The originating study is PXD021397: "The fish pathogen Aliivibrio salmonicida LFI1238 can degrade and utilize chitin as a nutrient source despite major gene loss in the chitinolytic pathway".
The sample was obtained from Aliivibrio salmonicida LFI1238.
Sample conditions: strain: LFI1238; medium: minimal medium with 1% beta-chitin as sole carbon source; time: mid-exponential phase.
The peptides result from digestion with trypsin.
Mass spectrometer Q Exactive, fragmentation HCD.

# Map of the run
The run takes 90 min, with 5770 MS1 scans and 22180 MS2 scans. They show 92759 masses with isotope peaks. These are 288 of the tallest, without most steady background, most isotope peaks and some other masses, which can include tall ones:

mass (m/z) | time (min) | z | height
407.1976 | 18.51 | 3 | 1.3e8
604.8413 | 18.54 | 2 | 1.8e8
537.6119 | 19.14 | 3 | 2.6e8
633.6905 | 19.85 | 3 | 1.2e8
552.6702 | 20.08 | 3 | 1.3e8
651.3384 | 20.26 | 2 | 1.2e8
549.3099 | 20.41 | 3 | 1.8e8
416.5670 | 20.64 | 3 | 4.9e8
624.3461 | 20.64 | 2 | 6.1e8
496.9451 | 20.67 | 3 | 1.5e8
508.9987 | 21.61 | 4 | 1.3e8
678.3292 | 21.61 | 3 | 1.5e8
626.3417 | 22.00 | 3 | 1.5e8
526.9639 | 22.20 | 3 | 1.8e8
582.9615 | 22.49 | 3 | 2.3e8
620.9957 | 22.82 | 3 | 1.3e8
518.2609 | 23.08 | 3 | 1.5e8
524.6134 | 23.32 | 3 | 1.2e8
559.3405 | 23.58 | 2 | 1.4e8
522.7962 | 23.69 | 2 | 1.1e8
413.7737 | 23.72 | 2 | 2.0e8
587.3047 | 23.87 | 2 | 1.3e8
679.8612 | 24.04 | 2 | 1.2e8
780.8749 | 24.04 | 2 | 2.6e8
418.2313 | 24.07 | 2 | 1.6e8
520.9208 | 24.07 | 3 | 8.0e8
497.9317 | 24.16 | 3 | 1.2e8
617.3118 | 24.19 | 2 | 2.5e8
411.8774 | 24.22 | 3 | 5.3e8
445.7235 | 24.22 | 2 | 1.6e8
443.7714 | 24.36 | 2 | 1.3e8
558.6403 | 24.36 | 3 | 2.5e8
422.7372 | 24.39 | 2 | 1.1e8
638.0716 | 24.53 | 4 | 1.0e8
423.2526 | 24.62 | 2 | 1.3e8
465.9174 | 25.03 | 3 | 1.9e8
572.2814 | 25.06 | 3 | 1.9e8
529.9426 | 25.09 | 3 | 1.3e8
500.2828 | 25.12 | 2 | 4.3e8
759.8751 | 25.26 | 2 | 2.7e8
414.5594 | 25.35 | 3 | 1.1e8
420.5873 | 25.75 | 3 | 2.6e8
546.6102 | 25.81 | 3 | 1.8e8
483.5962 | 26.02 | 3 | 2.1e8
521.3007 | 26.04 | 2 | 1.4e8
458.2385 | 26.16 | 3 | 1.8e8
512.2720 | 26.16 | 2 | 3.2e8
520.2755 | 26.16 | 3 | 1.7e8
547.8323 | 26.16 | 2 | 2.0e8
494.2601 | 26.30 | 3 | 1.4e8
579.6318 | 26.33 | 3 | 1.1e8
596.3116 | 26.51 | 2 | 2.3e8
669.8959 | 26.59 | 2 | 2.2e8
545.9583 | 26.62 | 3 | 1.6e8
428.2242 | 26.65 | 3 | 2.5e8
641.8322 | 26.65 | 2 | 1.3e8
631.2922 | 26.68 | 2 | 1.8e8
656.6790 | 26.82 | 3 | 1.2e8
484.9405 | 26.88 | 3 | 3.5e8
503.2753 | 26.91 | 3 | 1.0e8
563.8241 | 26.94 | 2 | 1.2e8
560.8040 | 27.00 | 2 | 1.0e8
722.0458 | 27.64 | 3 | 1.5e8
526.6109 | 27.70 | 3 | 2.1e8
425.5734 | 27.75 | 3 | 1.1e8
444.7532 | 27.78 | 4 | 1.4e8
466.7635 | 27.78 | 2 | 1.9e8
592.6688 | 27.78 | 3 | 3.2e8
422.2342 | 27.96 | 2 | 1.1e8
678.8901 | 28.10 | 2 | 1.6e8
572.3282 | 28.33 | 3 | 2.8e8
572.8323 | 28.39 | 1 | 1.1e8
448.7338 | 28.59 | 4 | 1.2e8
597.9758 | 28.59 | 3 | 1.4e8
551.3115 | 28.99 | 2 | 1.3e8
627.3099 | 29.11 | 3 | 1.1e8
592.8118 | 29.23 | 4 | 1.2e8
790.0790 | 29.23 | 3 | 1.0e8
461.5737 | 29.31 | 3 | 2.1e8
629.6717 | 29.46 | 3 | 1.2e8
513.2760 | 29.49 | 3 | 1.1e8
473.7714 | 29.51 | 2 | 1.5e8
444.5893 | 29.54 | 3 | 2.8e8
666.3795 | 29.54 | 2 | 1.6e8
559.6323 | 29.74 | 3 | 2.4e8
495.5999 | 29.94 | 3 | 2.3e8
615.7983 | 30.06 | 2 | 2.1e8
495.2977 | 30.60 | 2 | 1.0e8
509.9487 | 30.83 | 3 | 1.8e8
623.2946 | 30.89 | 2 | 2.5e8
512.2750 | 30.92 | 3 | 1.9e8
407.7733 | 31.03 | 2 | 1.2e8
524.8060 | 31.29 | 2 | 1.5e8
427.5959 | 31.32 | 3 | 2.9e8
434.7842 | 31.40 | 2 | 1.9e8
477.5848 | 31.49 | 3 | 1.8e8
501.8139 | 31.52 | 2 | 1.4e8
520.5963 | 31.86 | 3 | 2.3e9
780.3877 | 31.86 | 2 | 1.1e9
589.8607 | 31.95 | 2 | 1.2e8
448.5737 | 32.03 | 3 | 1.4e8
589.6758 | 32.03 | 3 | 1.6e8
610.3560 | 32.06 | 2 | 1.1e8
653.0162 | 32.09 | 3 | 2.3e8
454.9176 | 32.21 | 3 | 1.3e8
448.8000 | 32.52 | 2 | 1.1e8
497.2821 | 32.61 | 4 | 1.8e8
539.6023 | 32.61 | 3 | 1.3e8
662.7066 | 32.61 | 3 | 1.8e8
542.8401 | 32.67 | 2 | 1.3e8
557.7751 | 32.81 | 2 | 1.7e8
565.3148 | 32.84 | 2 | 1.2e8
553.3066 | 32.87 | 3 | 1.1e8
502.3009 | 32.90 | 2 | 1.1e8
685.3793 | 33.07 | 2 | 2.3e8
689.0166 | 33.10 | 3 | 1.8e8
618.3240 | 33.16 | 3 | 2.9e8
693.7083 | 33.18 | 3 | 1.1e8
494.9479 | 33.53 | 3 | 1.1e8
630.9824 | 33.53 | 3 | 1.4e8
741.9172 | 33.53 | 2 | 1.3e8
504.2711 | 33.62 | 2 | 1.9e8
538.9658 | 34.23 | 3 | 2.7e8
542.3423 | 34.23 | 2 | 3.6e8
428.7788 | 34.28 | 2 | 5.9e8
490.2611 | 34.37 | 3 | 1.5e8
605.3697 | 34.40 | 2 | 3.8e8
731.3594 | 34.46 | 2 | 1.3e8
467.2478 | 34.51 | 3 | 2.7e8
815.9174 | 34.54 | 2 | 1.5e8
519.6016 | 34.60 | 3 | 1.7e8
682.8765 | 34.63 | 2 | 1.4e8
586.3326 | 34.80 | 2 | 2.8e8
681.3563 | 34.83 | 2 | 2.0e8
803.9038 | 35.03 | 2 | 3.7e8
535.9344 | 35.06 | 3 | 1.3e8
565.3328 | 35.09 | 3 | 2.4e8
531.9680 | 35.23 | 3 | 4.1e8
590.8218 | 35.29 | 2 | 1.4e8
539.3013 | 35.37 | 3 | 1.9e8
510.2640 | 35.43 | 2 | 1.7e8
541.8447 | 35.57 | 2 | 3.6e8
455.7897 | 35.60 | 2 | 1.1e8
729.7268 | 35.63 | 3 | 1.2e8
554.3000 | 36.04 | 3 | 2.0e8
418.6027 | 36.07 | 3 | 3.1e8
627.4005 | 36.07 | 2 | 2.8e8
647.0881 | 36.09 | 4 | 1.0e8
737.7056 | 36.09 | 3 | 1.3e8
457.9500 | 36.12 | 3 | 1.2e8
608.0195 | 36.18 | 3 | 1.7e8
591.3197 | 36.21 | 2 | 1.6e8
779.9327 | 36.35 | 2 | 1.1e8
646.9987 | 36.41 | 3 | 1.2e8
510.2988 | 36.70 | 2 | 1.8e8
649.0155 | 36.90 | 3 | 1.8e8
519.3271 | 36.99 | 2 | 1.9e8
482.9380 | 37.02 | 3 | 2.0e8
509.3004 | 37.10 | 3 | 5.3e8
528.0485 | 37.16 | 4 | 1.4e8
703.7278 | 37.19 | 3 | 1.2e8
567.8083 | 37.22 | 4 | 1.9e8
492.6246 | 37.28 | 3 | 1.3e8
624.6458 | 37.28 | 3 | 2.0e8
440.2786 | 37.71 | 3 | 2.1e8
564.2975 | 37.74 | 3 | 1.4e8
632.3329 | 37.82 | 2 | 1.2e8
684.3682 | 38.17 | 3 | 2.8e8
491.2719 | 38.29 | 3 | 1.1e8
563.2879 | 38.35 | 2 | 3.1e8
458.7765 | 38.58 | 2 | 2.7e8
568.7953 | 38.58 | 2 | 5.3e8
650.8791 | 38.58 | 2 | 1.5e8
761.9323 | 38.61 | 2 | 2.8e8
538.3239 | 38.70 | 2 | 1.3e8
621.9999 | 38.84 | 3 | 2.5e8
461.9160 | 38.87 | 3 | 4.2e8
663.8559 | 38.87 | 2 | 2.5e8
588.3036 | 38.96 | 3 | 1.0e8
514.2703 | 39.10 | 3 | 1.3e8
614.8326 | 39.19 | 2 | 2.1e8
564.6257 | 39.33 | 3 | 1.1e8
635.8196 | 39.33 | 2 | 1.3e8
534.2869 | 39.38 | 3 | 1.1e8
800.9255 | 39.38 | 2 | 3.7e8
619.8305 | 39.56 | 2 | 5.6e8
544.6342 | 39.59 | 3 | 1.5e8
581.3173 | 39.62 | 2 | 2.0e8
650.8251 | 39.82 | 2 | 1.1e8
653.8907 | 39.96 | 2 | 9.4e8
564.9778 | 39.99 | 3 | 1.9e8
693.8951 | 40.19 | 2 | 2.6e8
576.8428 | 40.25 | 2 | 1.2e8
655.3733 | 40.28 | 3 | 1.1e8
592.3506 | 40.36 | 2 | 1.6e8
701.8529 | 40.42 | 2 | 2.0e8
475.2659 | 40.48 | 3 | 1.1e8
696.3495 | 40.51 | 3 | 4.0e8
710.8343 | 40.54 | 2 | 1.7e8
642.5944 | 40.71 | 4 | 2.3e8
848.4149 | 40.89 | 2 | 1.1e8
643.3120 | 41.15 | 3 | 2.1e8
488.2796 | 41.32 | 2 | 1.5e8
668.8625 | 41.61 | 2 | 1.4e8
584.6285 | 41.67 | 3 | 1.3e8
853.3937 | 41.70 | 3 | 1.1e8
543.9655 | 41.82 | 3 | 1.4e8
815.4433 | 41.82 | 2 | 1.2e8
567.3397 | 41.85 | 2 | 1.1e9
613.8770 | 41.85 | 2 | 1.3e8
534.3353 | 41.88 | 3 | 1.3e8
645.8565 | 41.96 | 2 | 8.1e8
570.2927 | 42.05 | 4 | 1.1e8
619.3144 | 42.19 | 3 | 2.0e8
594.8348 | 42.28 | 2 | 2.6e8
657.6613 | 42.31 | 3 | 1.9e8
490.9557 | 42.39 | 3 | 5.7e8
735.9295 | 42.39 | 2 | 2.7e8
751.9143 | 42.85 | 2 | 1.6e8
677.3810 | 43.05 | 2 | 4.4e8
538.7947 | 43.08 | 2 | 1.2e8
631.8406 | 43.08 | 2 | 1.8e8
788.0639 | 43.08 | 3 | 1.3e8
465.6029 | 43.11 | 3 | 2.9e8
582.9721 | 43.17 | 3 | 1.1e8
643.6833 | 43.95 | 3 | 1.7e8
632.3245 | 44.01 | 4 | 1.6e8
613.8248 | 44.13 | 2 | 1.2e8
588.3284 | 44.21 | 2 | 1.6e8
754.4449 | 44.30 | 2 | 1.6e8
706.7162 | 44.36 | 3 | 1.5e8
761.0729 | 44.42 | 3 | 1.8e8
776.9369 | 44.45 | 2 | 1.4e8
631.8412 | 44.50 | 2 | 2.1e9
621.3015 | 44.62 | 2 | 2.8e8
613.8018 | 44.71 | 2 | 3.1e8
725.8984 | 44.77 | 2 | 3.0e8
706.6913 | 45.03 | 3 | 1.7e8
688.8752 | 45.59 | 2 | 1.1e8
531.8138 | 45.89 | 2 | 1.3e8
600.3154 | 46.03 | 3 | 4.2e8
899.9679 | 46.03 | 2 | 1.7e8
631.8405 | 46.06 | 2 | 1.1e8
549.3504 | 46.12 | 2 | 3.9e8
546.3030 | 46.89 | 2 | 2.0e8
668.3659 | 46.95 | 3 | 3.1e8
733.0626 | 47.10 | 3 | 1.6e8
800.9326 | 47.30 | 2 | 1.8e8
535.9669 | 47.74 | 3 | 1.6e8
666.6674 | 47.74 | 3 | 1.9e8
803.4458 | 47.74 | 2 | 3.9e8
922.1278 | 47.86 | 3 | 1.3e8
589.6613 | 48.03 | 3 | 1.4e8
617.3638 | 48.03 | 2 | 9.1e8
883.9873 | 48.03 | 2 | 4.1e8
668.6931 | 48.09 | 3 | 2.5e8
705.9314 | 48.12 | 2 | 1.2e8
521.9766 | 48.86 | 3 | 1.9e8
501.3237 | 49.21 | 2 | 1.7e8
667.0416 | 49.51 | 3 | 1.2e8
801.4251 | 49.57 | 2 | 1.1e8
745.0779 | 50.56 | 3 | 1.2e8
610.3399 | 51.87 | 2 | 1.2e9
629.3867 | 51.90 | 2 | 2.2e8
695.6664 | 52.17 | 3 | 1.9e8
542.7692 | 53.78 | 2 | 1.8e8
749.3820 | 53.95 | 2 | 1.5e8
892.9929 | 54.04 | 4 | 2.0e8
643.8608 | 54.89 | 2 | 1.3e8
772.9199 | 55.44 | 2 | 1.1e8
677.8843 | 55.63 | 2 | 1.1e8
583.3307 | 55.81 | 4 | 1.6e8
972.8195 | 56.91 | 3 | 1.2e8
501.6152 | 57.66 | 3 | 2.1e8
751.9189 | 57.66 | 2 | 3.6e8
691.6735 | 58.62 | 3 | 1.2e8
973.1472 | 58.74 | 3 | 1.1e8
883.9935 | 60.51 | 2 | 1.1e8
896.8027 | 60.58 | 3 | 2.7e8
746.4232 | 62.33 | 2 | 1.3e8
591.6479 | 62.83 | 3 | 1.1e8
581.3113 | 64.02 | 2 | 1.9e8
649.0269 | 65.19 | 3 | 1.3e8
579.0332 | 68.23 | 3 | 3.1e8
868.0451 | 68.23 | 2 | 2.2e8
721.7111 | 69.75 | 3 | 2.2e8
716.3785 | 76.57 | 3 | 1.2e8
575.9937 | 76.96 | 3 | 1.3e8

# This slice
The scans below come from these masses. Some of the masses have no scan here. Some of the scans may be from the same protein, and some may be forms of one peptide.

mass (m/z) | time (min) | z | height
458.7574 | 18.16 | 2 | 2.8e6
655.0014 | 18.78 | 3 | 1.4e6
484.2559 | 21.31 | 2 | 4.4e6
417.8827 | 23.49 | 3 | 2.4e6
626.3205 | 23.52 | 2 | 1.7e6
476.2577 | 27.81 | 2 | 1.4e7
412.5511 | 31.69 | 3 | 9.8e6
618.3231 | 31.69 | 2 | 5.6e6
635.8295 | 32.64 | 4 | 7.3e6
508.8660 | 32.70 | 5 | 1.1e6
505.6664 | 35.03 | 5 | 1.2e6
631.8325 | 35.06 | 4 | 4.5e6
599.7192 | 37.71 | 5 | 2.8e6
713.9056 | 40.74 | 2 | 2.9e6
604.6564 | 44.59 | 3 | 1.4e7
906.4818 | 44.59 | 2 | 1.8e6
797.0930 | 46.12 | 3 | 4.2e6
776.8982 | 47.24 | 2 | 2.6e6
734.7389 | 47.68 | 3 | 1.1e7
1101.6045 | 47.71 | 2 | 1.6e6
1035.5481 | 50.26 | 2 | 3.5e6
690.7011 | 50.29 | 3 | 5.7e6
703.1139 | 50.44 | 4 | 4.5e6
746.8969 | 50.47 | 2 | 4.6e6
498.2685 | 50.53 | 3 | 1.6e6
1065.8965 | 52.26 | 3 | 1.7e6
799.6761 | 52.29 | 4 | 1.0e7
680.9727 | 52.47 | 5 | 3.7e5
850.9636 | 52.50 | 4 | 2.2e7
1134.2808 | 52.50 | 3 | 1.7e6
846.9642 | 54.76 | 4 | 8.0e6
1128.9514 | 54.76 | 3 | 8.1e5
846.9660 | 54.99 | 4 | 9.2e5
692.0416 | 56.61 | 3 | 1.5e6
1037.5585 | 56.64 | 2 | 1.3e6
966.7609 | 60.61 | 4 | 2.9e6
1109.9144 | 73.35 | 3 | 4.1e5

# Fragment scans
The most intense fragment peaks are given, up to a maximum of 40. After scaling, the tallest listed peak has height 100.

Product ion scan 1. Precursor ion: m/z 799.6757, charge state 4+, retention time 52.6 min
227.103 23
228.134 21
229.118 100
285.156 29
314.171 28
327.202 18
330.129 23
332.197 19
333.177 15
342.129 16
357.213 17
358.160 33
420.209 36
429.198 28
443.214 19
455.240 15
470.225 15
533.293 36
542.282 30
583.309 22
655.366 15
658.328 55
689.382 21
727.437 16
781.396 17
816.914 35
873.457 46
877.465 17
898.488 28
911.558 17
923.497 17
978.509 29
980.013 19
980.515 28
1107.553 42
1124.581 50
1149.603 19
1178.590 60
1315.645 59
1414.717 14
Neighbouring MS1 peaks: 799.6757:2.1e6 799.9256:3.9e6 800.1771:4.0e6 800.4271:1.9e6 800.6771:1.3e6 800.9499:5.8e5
Matched peaks:
y3 +DAK 333.177
y4 +S 420.209
y5 +L 533.293
y7 +GV 689.382
y9 +ST 877.465
y10 +T 978.509
y11 +E 1107.553
y12 +A 1178.590
y13 +H 1315.645
y13(2+) 658.328
y14 +V 1414.717
y15(2+) +F 781.396
y16(2+) +A 816.914
y17(2+) +I 873.457
y19(2+) +NV 980.013
y22(2+) +PEI 1149.603
b2 +VE 229.118
b3 +E 358.160
b4 +A 429.198
b5 +L 542.282
b6 +I 655.366
b8 +KD 898.488
b10 +PE 1124.581
int. PE 227.103
int. IN 228.134
int. EAL 314.171
int. INV 327.202
int. EEA 330.129
int. IAF 332.197
int. DPE 342.129
int. IKD 357.213
int. EEAL 443.214
int. AFVH 455.240
int. KDPE 470.225
y19(2+) iso1 980.515
ID: VEEALIKDPEINVIAFVHAETSTGVLSDAK, almost certain, 99%
Source protein: Aminotransferase class-V (VSAL_I0445, B6ELR7)

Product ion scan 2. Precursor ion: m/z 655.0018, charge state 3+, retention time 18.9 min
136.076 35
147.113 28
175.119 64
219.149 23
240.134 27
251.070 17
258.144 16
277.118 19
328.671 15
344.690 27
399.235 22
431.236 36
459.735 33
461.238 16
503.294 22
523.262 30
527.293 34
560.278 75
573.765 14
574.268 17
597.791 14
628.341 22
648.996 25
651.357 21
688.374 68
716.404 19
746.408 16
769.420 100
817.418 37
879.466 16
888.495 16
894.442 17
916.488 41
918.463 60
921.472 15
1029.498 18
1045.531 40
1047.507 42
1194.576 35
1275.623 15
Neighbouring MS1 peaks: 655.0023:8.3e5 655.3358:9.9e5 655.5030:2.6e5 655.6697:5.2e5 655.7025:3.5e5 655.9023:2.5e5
Matched peaks:
y1 +R 175.119
y3 +QQ 431.236
y4 +E 560.278
y5 +K 688.374
y5(2+) 344.690
y6 +E 817.418
y7 +T 918.463
y7(2+) 459.735
y8 +E 1047.507
y9 +F 1194.576
y9(2+) 597.791
b3 +RIE 399.235
b4 +Q 527.293
b5(2+) +E 328.671
b6 +I 769.420
b7 +F 916.488
b8 +E 1045.531
b10 +TE 1275.623
y8-18 1029.498
a7 888.495
parent-18(3+) 648.996
int. EK-18 240.134
int. EK 258.144
int. FE 277.118
ID: RIEQEIFETEKEQQR, almost certain, 99%
Source protein: Nuclease SbcCD subunit D (sbcD, B6EKD3)

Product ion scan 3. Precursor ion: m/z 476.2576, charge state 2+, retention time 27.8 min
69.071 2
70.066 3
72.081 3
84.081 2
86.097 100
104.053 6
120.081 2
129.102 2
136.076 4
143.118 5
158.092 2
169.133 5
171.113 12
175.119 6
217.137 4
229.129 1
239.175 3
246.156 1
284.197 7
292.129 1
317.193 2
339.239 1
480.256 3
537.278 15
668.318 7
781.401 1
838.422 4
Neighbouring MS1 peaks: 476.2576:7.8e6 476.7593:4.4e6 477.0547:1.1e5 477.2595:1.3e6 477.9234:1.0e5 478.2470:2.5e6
Matched peaks:
y1 +R 175.119
y2 +A 246.156
y3 +A 317.193
y4 +Y 480.256
y5 +G 537.278
y6 +M 668.318
y7 +L 781.401
y8 +G 838.422
b2 +IG 171.113
b3 +L 284.197
y1-17 158.092
y2-17 229.129
a2 143.118
int. GYA 292.129
L/I immonium 86.097
M immonium 104.053
Y immonium 136.076
ID: IGLMGYAAR, almost certain, 99%
Source protein: Aminotransferase class-V (VSAL_I0445, B6ELR7)

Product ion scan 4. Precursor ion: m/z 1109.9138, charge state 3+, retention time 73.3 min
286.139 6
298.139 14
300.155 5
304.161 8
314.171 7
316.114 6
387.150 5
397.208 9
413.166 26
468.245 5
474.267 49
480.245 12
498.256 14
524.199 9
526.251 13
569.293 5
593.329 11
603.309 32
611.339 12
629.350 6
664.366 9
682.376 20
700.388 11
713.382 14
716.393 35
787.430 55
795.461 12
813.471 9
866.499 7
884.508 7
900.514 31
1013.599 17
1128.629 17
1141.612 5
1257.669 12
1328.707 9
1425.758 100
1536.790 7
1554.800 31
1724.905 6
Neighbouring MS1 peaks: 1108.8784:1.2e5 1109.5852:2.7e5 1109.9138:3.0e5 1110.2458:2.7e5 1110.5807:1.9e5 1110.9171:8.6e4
Matched peaks: none made
ID: no peptide assigned

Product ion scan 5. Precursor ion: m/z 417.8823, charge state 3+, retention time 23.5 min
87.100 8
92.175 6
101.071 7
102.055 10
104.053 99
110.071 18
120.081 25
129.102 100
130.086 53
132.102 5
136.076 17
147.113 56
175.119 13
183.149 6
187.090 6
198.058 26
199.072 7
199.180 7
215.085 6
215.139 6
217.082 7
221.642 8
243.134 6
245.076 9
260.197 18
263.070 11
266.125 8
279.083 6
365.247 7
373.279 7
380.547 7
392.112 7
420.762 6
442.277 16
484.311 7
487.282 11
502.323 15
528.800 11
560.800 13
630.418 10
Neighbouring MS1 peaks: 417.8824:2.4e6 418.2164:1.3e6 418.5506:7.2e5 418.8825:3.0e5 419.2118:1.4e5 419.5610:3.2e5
Matched peaks:
y1 +K 147.113
y2 +L 260.197
y3 +L 373.279
y4 +E 502.323
y5 +K 630.418
y6(2+) +V 365.247
y8(2+) +DE 487.282
y9(2+) +M(+15.99) 560.800
b2 +MM(+15.99) 279.083
y1-18 129.102
y1-17 130.086
y4-18 484.311
y7-18(2+) 420.762
y9-64(2+) 528.800
b2-64 215.085
int. EL-28 215.139
int. DE-28 217.082
int. EL 243.134
int. DE 245.076
int. M(+15.99)D 263.070
int. M(+15.99)DE 392.112
E immonium 102.055
M immonium 104.053
ID: MM(+15.99)DEVKELLK, highly likely, 90% or M(+15.99)MDEVKELLK, less likely, 10%
The peaks do not settle the modification site.
Source protein: Aminotransferase class-V (VSAL_I0445, B6ELR7)

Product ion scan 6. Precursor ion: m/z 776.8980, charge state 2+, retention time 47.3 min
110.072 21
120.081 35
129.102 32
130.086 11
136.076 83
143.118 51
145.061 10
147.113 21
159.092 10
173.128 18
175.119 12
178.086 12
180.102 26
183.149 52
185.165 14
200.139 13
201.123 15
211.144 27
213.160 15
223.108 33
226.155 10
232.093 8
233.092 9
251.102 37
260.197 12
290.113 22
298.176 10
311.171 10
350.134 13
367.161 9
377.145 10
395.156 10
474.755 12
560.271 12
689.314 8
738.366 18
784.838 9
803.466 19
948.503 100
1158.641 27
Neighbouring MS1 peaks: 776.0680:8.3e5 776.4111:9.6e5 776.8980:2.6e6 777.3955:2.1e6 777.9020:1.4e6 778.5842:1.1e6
Matched peaks:
y1 +K 147.113
y2 +L 260.197
y6 738.366
y8 +PL 948.503
y8(2+) 474.755
y10 +PI 1158.641
b2 +YS 251.102
b4 +GS 395.156
y1-18 129.102
y1-17 130.086
b2-18 233.092
b3-18 290.113
b4-18 377.145
a2 223.108
a4 367.161
int. SG 145.061
int. LS-28 173.128
int. PI-28 183.149
int. LS 201.123
int. PI 211.144
int. SGS 232.093
int. SPI 298.176
int. SFD 350.134
int. PLSFD 560.271
int. PLSFDE 689.314
F immonium 120.081
Y immonium 136.076
ID: YSGSPIPLSFDELK, highly likely, 90%
Source protein: Nuclease SbcCD subunit D (sbcD, B6EKD3)

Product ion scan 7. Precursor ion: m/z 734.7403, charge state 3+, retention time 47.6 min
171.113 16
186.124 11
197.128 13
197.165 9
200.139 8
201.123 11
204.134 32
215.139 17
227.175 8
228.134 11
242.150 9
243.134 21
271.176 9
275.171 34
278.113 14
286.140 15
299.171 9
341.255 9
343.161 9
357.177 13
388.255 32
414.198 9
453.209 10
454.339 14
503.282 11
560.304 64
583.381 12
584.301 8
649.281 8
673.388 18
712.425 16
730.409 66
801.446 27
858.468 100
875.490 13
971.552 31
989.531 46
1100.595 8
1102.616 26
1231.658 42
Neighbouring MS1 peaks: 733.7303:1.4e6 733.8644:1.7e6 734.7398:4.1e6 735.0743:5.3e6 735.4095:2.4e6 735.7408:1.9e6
Matched peaks:
y2 +GK 204.134
y3 +A 275.171
y4 +L 388.255
y5 +D 503.282
y6 +G 560.304
y7 +L 673.388
y8 +G 730.409
y9 +A 801.446
y10 +G 858.468
y11 +I 971.552
y12 +E 1100.595
b3 +KVL 341.255
b4 +L 454.339
b5 +E 583.381
b6 +E 712.425
b7 +Y 875.490
b8 +N 989.531
b9 +L 1102.616
b10 +E 1231.658
y2-18 186.124
int. IG 171.113
int. NL-28 200.139
int. LE-28 215.139
int. LL 227.175
int. NL 228.134
int. IGA 242.150
int. LE 243.134
int. YN 278.113
int. LGD 286.140
int. IGAG 299.171
int. GLGD 343.161
int. NLE 357.177
ID: KVLLEEYNLEIGAGLGDLAGK, almost certain, 99%
Source protein: Aminotransferase class-V (VSAL_I0445, B6ELR7)

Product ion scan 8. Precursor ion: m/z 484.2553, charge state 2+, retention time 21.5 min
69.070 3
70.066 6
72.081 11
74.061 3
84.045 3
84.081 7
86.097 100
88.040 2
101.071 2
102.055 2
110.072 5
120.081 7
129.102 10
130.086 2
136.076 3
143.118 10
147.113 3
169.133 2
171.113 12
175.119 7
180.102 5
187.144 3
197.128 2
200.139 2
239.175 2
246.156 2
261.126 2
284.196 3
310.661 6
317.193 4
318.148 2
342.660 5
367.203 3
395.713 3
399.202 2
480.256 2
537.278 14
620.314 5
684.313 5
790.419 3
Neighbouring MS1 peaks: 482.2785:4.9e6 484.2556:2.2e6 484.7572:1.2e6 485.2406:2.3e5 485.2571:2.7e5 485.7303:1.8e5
Compared with scan 3, this peptide measures about 16.00 Da heavier. The peaks in common include that scan's b2, b3, y1, y2, y3, y4 and y5. Shifted by that mass: scan 3's y6 to 684.313.
Matched peaks:
y1 +R 175.119
y2 +A 246.156
y3 +A 317.193
y4 +Y 480.256
y5 +G 537.278
y6 +M(+15.99) 684.313
y6(2+) 342.660
y7(2+) +L 399.202
b2 +IG 171.113
b3 +L 284.196
y6-64 620.314
y6-64(2+) 310.661
y7-64(2+) 367.203
y8-64 790.419
a2 143.118
int. LM(+15.99) 261.126
int. GLM(+15.99) 318.148
L/I immonium 86.097
Y immonium 136.076
ID: IGLM(+15.99)GYAAR, almost certain, 99%
Source protein: Aminotransferase class-V (VSAL_I0445, B6ELR7)

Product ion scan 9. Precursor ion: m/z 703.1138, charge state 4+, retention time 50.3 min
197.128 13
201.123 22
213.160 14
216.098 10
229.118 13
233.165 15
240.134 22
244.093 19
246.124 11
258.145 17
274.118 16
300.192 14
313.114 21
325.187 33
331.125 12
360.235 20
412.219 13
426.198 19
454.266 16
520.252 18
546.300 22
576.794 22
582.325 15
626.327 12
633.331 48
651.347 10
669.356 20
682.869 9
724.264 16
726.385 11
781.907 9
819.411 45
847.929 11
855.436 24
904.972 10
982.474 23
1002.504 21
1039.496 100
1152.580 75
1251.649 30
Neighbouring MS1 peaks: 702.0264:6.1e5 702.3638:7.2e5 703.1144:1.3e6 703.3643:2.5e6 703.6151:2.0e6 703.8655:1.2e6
Matched peaks:
y3 +GKR 360.235
y5 +GE 546.300
y6 +S 633.331
y7 +W 819.411
y8 +Y 982.474
y9 +G 1039.496
y9(2+) 520.252
y10 +L 1152.580
y10(2+) 576.794
y11 +V 1251.649
y11(2+) 626.327
y12(2+) +L 682.869
y13(2+) +S 726.385
y15(2+) +DQ 847.929
b2 +KE 258.145
b4 +PV 454.266
b5 +Q 582.325
b6 +S 669.356
b7 +W 855.436
b8 +F 1002.504
y14-17(2+) 781.907
b2-18 240.134
b6-18 651.347
int. PV 197.128
int. SL 201.123
int. LV 213.160
int. QS 216.098
int. LD 229.118
int. DQ 244.093
int. SW-28 246.124
int. SW 274.118
int. SLV 300.192
int. DQS-18 313.114
int. PVQ 325.187
int. DQS 331.125
int. PVQS 412.219
ID: KEPVQSWFLDQSLVLGYWSGEGKR, almost certain, 99%
Source protein: Aminotransferase class-V (VSAL_I0445, B6ELR7)

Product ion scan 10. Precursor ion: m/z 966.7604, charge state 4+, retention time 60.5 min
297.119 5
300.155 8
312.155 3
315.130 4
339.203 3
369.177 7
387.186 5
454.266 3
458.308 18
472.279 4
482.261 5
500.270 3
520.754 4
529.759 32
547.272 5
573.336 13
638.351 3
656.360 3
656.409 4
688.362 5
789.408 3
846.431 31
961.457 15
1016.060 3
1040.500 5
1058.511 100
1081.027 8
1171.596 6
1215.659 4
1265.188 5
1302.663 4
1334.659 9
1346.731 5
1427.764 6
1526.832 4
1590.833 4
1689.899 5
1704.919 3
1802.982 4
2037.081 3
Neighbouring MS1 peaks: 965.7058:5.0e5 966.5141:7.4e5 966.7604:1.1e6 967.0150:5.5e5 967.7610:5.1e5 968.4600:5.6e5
Matched peaks:
y4 458.308
y5 +D 573.336
y6 +D 688.362
y7 +T 789.408
y8 +G 846.431
y9 +D 961.457
y10 +P 1058.511
y10(2+) 529.759
y11 +I 1171.596
y12 +Y 1334.659
b3 +GLE 300.155
b4 +S 387.186
b5 +L 500.270
b7 +GV 656.360
b22(2+) 1215.659
b23(2+) +V 1265.188
b24(2+) +Y 1346.731
y10-18 1040.500
y10-18(2+) 520.754
b4-18 369.177
b5-18 482.261
b7-18 638.351
a5 472.279
int. LPQ 339.203
ID: GLESLGVSFIVDEKYRLPQLNAVYIPDGTDDALVR with an M+1 precursor, highly likely, 90%
Source protein: Aminotransferase class-V (VSAL_I0445, B6ELR7)

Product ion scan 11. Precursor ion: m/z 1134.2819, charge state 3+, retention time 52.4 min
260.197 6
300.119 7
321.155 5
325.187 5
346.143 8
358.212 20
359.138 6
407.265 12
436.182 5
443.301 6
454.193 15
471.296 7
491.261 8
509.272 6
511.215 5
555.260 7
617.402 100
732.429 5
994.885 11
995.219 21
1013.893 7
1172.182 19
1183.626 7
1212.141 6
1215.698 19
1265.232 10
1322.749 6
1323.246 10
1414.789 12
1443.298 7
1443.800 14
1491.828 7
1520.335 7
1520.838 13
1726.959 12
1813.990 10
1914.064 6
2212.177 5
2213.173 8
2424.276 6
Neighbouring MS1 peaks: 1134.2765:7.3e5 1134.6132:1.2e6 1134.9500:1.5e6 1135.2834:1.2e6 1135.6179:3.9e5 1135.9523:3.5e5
Matched peaks:
y2 +IK 260.197
y3 +F 407.265
y5 +PL 617.402
y6 +D 732.429
y21(2+) 1172.182
y22(2+) +S 1215.698
y23(2+) +V 1265.232
y24(2+) +D 1322.749
y26(2+) +PS 1414.789
y27(2+) +G 1443.298
y28(2+) +P 1491.828
y29(2+) +G 1520.335
y29(3+) 1013.893
b6-64 509.272
b6-18 555.260
int. PSD 300.119
int. PQV 325.187
int. PLF 358.212
int. M(+15.99)GPG 359.138
int. PGPSD 454.193
int. PLFI 471.296
y24(2+) iso1 1323.246
y27(2+) iso1 1443.800
y29(2+) iso1 1520.838
ID: TLM(+15.99)GPGPSDVSPQVLQALSRPTIGHLDPLFIK, highly likely, 90%
Source protein: Aminotransferase class-V (VSAL_I0445, B6ELR7)

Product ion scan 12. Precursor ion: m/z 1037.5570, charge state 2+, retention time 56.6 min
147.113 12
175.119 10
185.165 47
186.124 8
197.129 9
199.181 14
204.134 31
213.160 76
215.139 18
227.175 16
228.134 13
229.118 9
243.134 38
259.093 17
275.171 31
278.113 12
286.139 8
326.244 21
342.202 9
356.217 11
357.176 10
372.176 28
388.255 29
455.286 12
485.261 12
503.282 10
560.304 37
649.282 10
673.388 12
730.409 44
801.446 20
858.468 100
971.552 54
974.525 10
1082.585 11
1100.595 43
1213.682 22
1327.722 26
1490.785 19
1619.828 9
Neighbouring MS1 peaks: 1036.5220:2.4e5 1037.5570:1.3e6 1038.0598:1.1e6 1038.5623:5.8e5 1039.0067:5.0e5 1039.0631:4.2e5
Against scan 7, this peptide measures about 128.10 Da lighter. Shared peaks include that scan's y5, y6, y7, y8, y9, y10, y11 and y12. Shifted by that mass: that scan's b3 to 213.160 (b2 here), b4 to 326.244 (b3 here), b5 to 455.286 (b4 here), b9 to 974.525 (b8 here).
Matched peaks:
y1 +K 147.113
y2 +G 204.134
y3 +A 275.171
y4 +L 388.255
y5 +D 503.282
y6 +G 560.304
y7 +L 673.388
y8 +G 730.409
y9 +A 801.446
y10 +G 858.468
y11 +I 971.552
y12 +E 1100.595
y13 +L 1213.682
y14 +N 1327.722
y15 +Y 1490.785
y16 +E 1619.828
b2 +VL 213.160
b3 +L 326.244
b4 +E 455.286
b8 974.525
y2-18 186.124
y12-18 1082.585
a2 185.165
int. LL-28 199.181
int. LE-28 215.139
int. LL 227.175
int. NL 228.134
int. DL 229.118
int. LE 243.134
int. EE 259.093
int. YN 278.113
int. LGD 286.139
int. LLE 356.217
int. NLE 357.176
int. LEE 372.176
int. LLEE 485.261
ID: VLLEEYNLEIGAGLGDLAGK, almost certain, 99%
Source protein: Aminotransferase class-V (VSAL_I0445, B6ELR7)

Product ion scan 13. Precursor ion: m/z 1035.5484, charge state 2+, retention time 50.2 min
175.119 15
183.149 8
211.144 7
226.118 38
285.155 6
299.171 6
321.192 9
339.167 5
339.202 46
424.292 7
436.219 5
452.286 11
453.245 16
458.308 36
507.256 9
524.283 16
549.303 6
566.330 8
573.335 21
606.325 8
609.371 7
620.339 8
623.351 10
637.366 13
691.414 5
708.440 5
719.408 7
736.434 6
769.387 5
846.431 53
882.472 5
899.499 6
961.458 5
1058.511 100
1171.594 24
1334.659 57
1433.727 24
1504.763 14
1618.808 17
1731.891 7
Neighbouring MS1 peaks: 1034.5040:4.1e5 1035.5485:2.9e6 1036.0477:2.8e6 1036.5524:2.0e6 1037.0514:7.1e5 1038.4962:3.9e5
Matched peaks:
y1 +R 175.119
y4 +ALV 458.308
y5 +D 573.335
y8 +GTD 846.431
y9 +D 961.458
y10 +P 1058.511
y11 +I 1171.594
y12 +Y 1334.659
y13 +V 1433.727
y14 +A 1504.763
y15 +N 1618.808
y16 +L 1731.891
b2 +LP 211.144
b3 +Q 339.202
b4 +L 452.286
b5 +N 566.330
b6 +A 637.366
b7 +V 736.434
b8 +Y 899.499
b3-18 321.192
b5-17 549.303
b6-17 620.339
b7-17 719.408
b8-17 882.472
a2 183.149
a4 424.292
a6 609.371
a7 708.440
int. PQ 226.118
int. NAV 285.155
int. LNA 299.171
int. PQLN 453.245
int. PQLNA 524.283
int. PQLNAV 623.351
ID: LPQLNAVYIPDGTDDALVR, almost certain, 99%
Source protein: Aminotransferase class-V (VSAL_I0445, B6ELR7)

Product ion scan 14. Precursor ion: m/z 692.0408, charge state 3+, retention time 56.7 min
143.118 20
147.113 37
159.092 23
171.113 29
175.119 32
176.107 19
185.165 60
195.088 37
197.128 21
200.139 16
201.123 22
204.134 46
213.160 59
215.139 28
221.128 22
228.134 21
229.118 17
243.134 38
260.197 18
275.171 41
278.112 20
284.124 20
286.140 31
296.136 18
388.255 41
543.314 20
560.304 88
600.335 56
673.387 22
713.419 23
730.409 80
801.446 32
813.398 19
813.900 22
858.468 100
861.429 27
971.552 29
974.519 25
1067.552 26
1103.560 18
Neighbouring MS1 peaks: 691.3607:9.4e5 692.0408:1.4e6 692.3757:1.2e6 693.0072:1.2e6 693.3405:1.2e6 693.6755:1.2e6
Same neutral mass as scan 12, at another charge and at about the same time. Recurring here: that scan's y3, y4, y6, y7, y8, y9, y10 and y11.
Matched peaks:
y1 +K 147.113
y2 +G 204.134
y3 +A 275.171
y4 +L 388.255
y6 +GD 560.304
y7 +L 673.387
y8 +G 730.409
y9 +A 801.446
y10 +G 858.468
y11 +I 971.552
b2 +VL 213.160
b7 861.429
b8 +L 974.519
b9 +E 1103.560
a2 185.165
int. IG-28 143.118
int. IG 171.113
int. NL-28 200.139
int. DL-28 201.123
int. LE-28 215.139
int. NL 228.134
int. DL 229.118
int. LE 243.134
int. YN 278.112
int. LGD 286.140
ID: VLLEEYNLEIGAGLGDLAGK, almost certain, 99%
Source protein: Aminotransferase class-V (VSAL_I0445, B6ELR7)

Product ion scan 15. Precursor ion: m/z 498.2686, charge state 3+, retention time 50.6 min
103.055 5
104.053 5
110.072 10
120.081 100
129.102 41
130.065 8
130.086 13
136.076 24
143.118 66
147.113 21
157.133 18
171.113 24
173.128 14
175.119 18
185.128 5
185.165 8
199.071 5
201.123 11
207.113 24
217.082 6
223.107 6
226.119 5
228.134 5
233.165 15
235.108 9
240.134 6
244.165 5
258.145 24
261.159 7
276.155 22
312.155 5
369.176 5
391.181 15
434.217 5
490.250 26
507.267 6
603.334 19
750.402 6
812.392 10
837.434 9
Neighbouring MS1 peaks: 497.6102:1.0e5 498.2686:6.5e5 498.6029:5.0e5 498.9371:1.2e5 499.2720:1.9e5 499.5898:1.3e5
Matched peaks:
y1 +K 147.113
y2 +E 276.155
y3 +D 391.181
y4 +V 490.250
y5 +I 603.334
y6 +F 750.402
y7 +S 837.434
b2 +GL 171.113
y1-18 129.102
y1-17 130.086
y2-18 258.145
b4-18 369.176
a2 143.118
int. SL-28 173.128
int. ES-18 199.071
int. SL 201.123
int. SF-28 207.113
int. ES 217.082
int. FI-28 233.165
int. SF 235.108
int. FI 261.159
F immonium 120.081
ID: GLESLGVSFIVDEK, almost certain, 99%
Source protein: Aminotransferase class-V (VSAL_I0445, B6ELR7)

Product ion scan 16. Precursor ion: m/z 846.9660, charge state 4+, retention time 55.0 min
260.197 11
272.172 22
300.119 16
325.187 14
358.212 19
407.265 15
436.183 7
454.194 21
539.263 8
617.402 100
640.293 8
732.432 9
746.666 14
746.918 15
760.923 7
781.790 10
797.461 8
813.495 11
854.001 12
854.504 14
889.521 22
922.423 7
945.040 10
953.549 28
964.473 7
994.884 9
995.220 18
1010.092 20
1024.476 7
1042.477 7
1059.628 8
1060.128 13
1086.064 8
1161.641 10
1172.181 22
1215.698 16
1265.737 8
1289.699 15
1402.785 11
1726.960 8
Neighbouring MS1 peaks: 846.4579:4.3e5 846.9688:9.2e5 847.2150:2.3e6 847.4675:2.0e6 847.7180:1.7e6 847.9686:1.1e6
Against scan 11, this peptide measures about 15.99 Da lighter. Shared peaks include scan 11's y2, y3, y5, y6, y21(2+) and y22(2+).
Matched peaks:
y2 +IK 260.197
y3 +F 407.265
y5 +PL 617.402
y6 +D 732.432
y14(2+) 797.461
y15(2+) +L 854.001
y16(2+) +A 889.521
y17(2+) +Q 953.549
y18(2+) +L 1010.092
y19(2+) +V 1059.628
y21(2+) +PQ 1172.181
y21(3+) 781.790
y22(2+) +S 1215.698
y28(3+) 994.884
y17-17(2+) 945.040
b6-18 539.263
b11-18 1024.476
int. PSD 300.119
int. PQV 325.187
int. PLF 358.212
int. PGPSD 454.194
y15(2+) iso1 854.504
y28(3+) iso1 995.220
y19(2+) iso1 1060.128
ID: TLMGPGPSDVSPQVLQALSRPTIGHLDPLFIK, highly likely, 90%
Source protein: Aminotransferase class-V (VSAL_I0445, B6ELR7)

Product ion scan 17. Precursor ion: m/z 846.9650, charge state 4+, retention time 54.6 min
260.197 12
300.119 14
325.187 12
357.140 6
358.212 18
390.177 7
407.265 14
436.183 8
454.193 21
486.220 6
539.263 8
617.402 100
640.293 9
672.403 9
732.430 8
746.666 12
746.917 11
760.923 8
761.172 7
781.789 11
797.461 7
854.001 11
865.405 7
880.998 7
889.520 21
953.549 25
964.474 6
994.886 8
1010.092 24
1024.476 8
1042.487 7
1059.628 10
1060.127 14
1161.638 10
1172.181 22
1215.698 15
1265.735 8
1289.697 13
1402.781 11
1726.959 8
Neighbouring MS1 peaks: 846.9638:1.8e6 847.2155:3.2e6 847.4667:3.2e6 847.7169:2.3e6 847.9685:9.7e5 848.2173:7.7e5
Same precursor as scan 16 and at about the same time. Shared peaks include scan 16's y16(2+), y17(2+), y18(2+), y19(2+), y21(2+), y21(3+), y22(2+) and y28(3+).
Matched peaks:
y2 +IK 260.197
y3 +F 407.265
y5 +PL 617.402
y6 +D 732.430
y14(2+) 797.461
y15(2+) +L 854.001
y16(2+) +A 889.520
y17(2+) +Q 953.549
y18(2+) +L 1010.092
y19(2+) +V 1059.628
y21(2+) +PQ 1172.181
y21(3+) 781.789
y22(2+) +S 1215.698
y28(3+) 994.886
b11 1042.487
y16-17(2+) 880.998
b6-18 539.263
b11-18 1024.476
int. PSD 300.119
int. PQV 325.187
int. GPSD 357.140
int. PLF 358.212
int. PGPSD 454.193
int. PSDVS 486.220
y19(2+) iso1 1060.127
ID: TLMGPGPSDVSPQVLQALSRPTIGHLDPLFIK, highly likely, 90%
Source protein: Aminotransferase class-V (VSAL_I0445, B6ELR7)

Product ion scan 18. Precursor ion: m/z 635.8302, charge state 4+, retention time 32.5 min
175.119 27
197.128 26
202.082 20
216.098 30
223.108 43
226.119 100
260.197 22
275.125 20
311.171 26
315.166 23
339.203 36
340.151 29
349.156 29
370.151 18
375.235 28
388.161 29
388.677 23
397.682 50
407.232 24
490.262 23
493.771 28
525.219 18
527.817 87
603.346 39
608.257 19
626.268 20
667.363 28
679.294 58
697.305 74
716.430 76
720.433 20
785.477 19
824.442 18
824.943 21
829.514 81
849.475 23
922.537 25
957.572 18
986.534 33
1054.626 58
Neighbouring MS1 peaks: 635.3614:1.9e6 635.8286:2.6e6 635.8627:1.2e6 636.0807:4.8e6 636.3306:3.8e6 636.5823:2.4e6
Matched peaks:
y2 +LK 260.197
y3 +M(+15.99) 407.232
y6 +SLL 720.433
y7 +E 849.475
y8 +H 986.534
y8(2+) 493.771
y11(2+) +YAL 667.363
y14(2+) +NSL 824.442
b3 +SYH 388.161
b4 +H 525.219
b5 +T 626.268
b6 +A 697.305
b6(2+) 349.156
b7(2+) +P 397.682
y7-64 785.477
y8-64 922.537
b3-18 370.151
b5-18 608.257
b6-18 679.294
b6-18(2+) 340.151
b7-18(2+) 388.677
a2 223.108
int. PV 197.128
int. NS 202.082
int. HH 275.125
int. PVN 311.171
int. NSL 315.166
y14(2+) iso1 824.943
ID: SYHHTAPVNSLYALHESLLM(+15.99)LK, almost certain, 99%
Source protein: Aminotransferase class-V (VSAL_I0445, B6ELR7)

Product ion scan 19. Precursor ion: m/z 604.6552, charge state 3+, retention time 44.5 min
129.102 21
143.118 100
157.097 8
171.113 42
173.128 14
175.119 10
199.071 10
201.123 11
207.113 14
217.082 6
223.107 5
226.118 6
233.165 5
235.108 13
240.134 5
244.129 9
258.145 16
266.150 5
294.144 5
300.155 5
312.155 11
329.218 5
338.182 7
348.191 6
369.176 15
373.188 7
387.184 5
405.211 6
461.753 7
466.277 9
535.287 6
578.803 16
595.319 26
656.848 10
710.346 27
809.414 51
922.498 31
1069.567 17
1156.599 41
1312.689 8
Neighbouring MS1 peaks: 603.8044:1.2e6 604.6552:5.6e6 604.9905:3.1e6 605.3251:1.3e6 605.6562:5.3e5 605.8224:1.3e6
Compared with scan 15, the neutral mass is about 319.16 Da heavier. The peaks in common include scan 15's b2. Moved by the same mass: that scan's y1 to 466.277 (y3 here), y2 to 595.319 (y4 here), y3 to 710.346 (y5 here), y4 to 809.414 (y6 here), y5 to 922.498 (y7 here).
Matched peaks:
y1 +R 175.119
y2 +Y 338.182
y3 +K 466.277
y4 +E 595.319
y5 +D 710.346
y6 +V 809.414
y6(2+) 405.211
y7 +I 922.498
y7(2+) 461.753
y8 +F 1069.567
y8(2+) 535.287
y9 +S 1156.599
y9(2+) 578.803
y11 +GV 1312.689
y11(2+) 656.848
b2 +GL 171.113
b3 +E 300.155
b4 +S 387.184
b4-18 369.176
a2 143.118
int. GV-28 129.102
int. GV 157.097
int. SL-28 173.128
int. ES-18 199.071
int. SL 201.123
int. SF-28 207.113
int. ES 217.082
int. GVS-18 226.118
int. SF 235.108
int. EK-18 240.134
int. GVS 244.129
int. EK 258.145
int. SFI 348.191
ID: GLESLGVSFIVDEKYR, almost certain, 99%
Source protein: Aminotransferase class-V (VSAL_I0445, B6ELR7)

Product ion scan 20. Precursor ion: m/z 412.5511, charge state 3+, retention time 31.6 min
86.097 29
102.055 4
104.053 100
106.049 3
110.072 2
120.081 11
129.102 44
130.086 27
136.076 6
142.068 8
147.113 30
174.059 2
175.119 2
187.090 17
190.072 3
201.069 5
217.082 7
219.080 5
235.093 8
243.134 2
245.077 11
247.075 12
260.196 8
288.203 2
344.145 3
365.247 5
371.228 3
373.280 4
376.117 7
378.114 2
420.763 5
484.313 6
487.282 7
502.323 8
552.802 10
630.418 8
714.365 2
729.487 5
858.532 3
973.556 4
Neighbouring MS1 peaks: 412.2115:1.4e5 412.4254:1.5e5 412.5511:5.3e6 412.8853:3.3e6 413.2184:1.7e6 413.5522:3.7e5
Compared with scan 5, the neutral mass is about 15.99 Da lighter. Recurring here: scan 5's y1, y2, y3, y4, y5, y6(2+) and y8(2+). Moved by the same mass, divided by the ion's charge: that scan's y9(2+) to 552.802.
Matched peaks:
y1 +K 147.113
y2 +L 260.196
y3 +L 373.280
y4 +E 502.323
y5 +K 630.418
y6 +V 729.487
y6(2+) 365.247
y7 +E 858.532
y8 +D 973.556
y8(2+) 487.282
y9(2+) +M 552.802
b3 +MMD 378.114
y1-18 129.102
y1-17 130.086
y4-18 484.313
y7-18(2+) 420.763
b2-18 245.077
a2 235.093
int. MD-28 219.080
int. EL 243.134
int. MD 247.075
int. DEV 344.145
int. KEL 371.228
int. MDE 376.117
L/I immonium 86.097
E immonium 102.055
M immonium 104.053
ID: MMDEVKELLK, almost certain, 99%
Source protein: Aminotransferase class-V (VSAL_I0445, B6ELR7)

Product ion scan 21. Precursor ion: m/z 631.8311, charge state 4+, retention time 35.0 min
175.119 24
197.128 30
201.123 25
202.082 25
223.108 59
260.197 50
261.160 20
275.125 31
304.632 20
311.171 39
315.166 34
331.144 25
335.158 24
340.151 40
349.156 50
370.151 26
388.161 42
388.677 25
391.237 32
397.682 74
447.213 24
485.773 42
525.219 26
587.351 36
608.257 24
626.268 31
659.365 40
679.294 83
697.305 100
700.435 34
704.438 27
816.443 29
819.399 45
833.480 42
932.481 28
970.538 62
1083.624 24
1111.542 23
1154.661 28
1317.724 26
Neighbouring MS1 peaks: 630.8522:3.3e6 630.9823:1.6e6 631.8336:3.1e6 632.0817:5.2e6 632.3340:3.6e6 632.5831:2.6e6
Compared with scan 18, this peptide measures about 16.00 Da lighter. Recurring here: scan 18's b3, b4, b5, b6, b6(2+), b7(2+) and y2. Moved by the same mass, divided by the ion's charge: that scan's y3 to 391.237, y6 to 704.438, y7 to 833.480, y8 to 970.538, y8(2+) to 485.773.
Matched peaks:
y2 +LK 260.197
y3 +M 391.237
y6 +SLL 704.438
y7 +E 833.480
y8 +H 970.538
y8(2+) 485.773
y9 +L 1083.624
y10 +A 1154.661
y11 +Y 1317.724
y11(2+) 659.365
y14(2+) +NSL 816.443
b3 +SYH 388.161
b4 +H 525.219
b5 +T 626.268
b6 +A 697.305
b6(2+) 349.156
b7(2+) +P 397.682
b8(2+) +V 447.213
b3-18 370.151
b5-18 608.257
b5-18(2+) 304.632
b6-18 679.294
b6-18(2+) 340.151
b7-18(2+) 388.677
a2 223.108
int. PV 197.128
int. SL 201.123
int. NS 202.082
int. HH 275.125
int. PVN 311.171
int. NSL 315.166
ID: SYHHTAPVNSLYALHESLLMLK, almost certain, 99%
Source protein: Aminotransferase class-V (VSAL_I0445, B6ELR7)

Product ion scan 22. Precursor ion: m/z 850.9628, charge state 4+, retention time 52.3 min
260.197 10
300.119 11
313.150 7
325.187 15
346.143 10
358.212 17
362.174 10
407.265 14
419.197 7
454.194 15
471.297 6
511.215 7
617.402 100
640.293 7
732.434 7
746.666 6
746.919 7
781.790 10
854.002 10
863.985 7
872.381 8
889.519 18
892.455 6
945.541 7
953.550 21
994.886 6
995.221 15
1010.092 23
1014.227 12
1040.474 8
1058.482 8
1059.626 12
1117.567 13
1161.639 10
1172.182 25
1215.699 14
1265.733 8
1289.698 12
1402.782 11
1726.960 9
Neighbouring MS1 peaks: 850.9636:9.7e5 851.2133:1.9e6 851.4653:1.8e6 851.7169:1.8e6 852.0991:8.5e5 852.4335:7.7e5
The same neutral mass as scan 11, at another charge and at about the same time. The peaks in common include that scan's y2, y3, y5, y6, y21(2+) and y22(2+).
Matched peaks:
y2 +IK 260.197
y3 +F 407.265
y5 +PL 617.402
y6 +D 732.434
y15(2+) 854.002
y16(2+) +A 889.519
y17(2+) +Q 953.550
y18(2+) +L 1010.092
y19(2+) +V 1059.626
y21(2+) +PQ 1172.182
y21(3+) 781.790
y22(2+) +S 1215.699
y28(3+) 994.886
b3 +TLM(+15.99) 362.174
b4 +G 419.197
b9 872.381
b11 +VS 1058.482
b11-18 1040.474
int. PSD 300.119
int. SPQ 313.150
int. PQV 325.187
int. PLF 358.212
int. PGPSD 454.194
int. PLFI 471.297
y28(3+) iso1 995.221
ID: TLM(+15.99)GPGPSDVSPQVLQALSRPTIGHLDPLFIK, highly likely, 90%
Source protein: Aminotransferase class-V (VSAL_I0445, B6ELR7)

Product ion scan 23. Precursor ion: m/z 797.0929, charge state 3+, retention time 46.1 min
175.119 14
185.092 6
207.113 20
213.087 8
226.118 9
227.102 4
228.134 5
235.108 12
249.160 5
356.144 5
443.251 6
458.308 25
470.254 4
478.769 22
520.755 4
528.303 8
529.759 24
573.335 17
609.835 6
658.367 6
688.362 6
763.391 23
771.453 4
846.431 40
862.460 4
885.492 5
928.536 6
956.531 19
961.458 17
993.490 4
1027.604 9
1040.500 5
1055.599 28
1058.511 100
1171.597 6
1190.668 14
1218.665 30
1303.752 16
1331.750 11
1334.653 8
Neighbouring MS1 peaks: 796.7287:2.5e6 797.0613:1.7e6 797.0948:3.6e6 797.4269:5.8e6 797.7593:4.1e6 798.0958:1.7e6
Compared with scan 13, the neutral mass is about 319.17 Da heavier. Recurring here: that scan's y1, y4, y5, y8, y9, y10, y11 and y12. Shifted by that mass: scan 13's b3 to 658.367 (b5 here), b4 to 771.453 (b6 here), b5 to 885.492 (b7 here), b6 to 956.531 (b8 here), b7 to 1055.599 (b9 here).
Matched peaks:
y1 +R 175.119
y4 +ALV 458.308
y5 +D 573.335
y6 +D 688.362
y8 +GT 846.431
y9 +D 961.458
y10 +P 1058.511
y10(2+) 529.759
y11 +I 1171.597
y12 +Y 1334.653
b5 658.367
b6 +L 771.453
b7 +N 885.492
b7(2+) 443.251
b8 +A 956.531
b8(2+) 478.769
b9 +V 1055.599
b9(2+) 528.303
b10 +Y 1218.665
b10(2+) 609.835
b11 +I 1331.750
y10-18 1040.500
y10-18(2+) 520.755
b8-17(2+) 470.254
b18-17(2+) 993.490
a8 928.536
a9 1027.604
a10 1190.668
a11 1303.752
int. PD-28 185.092
int. PD 213.087
int. PQ 226.118
int. LN 228.134
ID: YRLPQLNAVYIPDGTDDALVR, almost certain, 99%
Source protein: Aminotransferase class-V (VSAL_I0445, B6ELR7)

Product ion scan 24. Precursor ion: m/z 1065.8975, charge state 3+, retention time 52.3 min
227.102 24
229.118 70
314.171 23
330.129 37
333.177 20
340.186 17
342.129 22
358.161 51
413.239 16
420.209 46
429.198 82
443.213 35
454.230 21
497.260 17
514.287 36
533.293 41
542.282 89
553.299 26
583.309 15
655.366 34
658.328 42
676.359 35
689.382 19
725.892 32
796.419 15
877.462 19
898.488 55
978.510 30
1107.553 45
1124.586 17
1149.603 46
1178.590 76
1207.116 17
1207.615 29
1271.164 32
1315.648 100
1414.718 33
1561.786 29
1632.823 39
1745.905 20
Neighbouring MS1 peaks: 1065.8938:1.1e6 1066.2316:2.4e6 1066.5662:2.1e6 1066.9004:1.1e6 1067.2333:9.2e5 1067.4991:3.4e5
The same neutral mass as scan 1, in a different charge state and at about the same time. Recurring here: that scan's y9, y10, y11, y12, y13, y13(2+), y14 and y22(2+).
Matched peaks:
y3 +DAK 333.177
y4 +S 420.209
y5 +L 533.293
y7 +GV 689.382
y9 +ST 877.462
y10 +T 978.510
y11 +E 1107.553
y12 +A 1178.590
y13 +H 1315.648
y13(2+) 658.328
y14 +V 1414.718
y15 +F 1561.786
y16 +A 1632.823
y17 +I 1745.905
y22(2+) 1149.603
y23(2+) +D 1207.116
y24(2+) +K 1271.164
b2 +VE 229.118
b3 +E 358.161
b4 +A 429.198
b5 +L 542.282
b6 +I 655.366
b8 +KD 898.488
b10 +PE 1124.586
b12(2+) +IN 676.359
b13(2+) +V 725.892
a5 514.287
int. PE 227.102
int. EAL 314.171
int. EEA 330.129
int. PEI 340.186
int. DPE 342.129
int. EEAL 443.213
int. PEIN 454.230
int. PEINV 553.299
y23(2+) iso1 1207.615
ID: VEEALIKDPEINVIAFVHAETSTGVLSDAK, almost certain, 99%
Source protein: Aminotransferase class-V (VSAL_I0445, B6ELR7)

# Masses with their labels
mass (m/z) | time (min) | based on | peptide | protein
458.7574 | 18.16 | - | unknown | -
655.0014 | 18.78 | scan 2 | RIEQEIFETEKEQQR | sbcD
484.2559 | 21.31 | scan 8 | IGLM(+15.99)GYAAR | Aminotransferase class-V (B6ELR7)
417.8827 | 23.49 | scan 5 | MM(+15.99)DEVKELLK (site uncertain) | Aminotransferase class-V (B6ELR7)
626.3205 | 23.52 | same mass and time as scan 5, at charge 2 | MM(+15.99)DEVKELLK (site uncertain) | Aminotransferase class-V (B6ELR7)
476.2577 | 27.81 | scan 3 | IGLMGYAAR | Aminotransferase class-V (B6ELR7)
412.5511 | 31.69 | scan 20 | MMDEVKELLK | Aminotransferase class-V (B6ELR7)
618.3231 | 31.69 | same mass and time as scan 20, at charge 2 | MMDEVKELLK | Aminotransferase class-V (B6ELR7)
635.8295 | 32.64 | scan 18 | SYHHTAPVNSLYALHESLLM(+15.99)LK | Aminotransferase class-V (B6ELR7)
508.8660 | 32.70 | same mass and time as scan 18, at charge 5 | SYHHTAPVNSLYALHESLLM(+15.99)LK | Aminotransferase class-V (B6ELR7)
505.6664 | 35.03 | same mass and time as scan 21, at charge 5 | SYHHTAPVNSLYALHESLLMLK | Aminotransferase class-V (B6ELR7)
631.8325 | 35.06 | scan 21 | SYHHTAPVNSLYALHESLLMLK | Aminotransferase class-V (B6ELR7)
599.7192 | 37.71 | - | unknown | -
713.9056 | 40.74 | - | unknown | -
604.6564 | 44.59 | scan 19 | GLESLGVSFIVDEKYR | Aminotransferase class-V (B6ELR7)
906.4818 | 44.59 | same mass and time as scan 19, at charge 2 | GLESLGVSFIVDEKYR | Aminotransferase class-V (B6ELR7)
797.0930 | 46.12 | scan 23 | YRLPQLNAVYIPDGTDDALVR | Aminotransferase class-V (B6ELR7)
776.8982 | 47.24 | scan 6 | YSGSPIPLSFDELK | sbcD
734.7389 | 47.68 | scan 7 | KVLLEEYNLEIGAGLGDLAGK | Aminotransferase class-V (B6ELR7)
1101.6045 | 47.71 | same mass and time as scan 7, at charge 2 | KVLLEEYNLEIGAGLGDLAGK | Aminotransferase class-V (B6ELR7)
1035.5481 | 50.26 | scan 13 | LPQLNAVYIPDGTDDALVR | Aminotransferase class-V (B6ELR7)
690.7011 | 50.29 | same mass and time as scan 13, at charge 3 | LPQLNAVYIPDGTDDALVR | Aminotransferase class-V (B6ELR7)
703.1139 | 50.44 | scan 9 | KEPVQSWFLDQSLVLGYWSGEGKR | Aminotransferase class-V (B6ELR7)
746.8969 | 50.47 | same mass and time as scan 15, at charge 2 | GLESLGVSFIVDEK | Aminotransferase class-V (B6ELR7)
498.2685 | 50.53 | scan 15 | GLESLGVSFIVDEK | Aminotransferase class-V (B6ELR7)
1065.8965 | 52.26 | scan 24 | VEEALIKDPEINVIAFVHAETSTGVLSDAK | Aminotransferase class-V (B6ELR7)
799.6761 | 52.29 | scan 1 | VEEALIKDPEINVIAFVHAETSTGVLSDAK | Aminotransferase class-V (B6ELR7)
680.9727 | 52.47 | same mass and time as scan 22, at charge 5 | TLM(+15.99)GPGPSDVSPQVLQALSRPTIGHLDPLFIK | Aminotransferase class-V (B6ELR7)
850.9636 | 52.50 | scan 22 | TLM(+15.99)GPGPSDVSPQVLQALSRPTIGHLDPLFIK | Aminotransferase class-V (B6ELR7)
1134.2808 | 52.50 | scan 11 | TLM(+15.99)GPGPSDVSPQVLQALSRPTIGHLDPLFIK | Aminotransferase class-V (B6ELR7)
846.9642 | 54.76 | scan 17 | TLMGPGPSDVSPQVLQALSRPTIGHLDPLFIK | Aminotransferase class-V (B6ELR7)
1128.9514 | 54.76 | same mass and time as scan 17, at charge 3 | TLMGPGPSDVSPQVLQALSRPTIGHLDPLFIK | Aminotransferase class-V (B6ELR7)
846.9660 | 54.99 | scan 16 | TLMGPGPSDVSPQVLQALSRPTIGHLDPLFIK | Aminotransferase class-V (B6ELR7)
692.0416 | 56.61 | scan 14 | VLLEEYNLEIGAGLGDLAGK | Aminotransferase class-V (B6ELR7)
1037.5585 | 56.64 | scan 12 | VLLEEYNLEIGAGLGDLAGK | Aminotransferase class-V (B6ELR7)
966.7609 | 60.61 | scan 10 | GLESLGVSFIVDEKYRLPQLNAVYIPDGTDDALVR with an M+1 precursor | Aminotransferase class-V (B6ELR7)
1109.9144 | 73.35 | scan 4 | unknown | -

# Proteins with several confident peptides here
- Scans 1, 3, 5, 7, 8, 9, 10, 11, 12, 13, 14, 15, 16, 17, 18, 19, 20, 21, 22, 23 and 24: 13 peptides of Aminotransferase class-V (VSAL_I0445, B6ELR7). These scans cover residues 10-51, 125-154, 221-266, 287-342 and 346-354 of its 369 residues.
- Scans 2 and 6: 2 peptides of Nuclease SbcCD subunit D (sbcD, B6EKD3). These scans cover residues 243-256 and 373-387 of its 414 residues.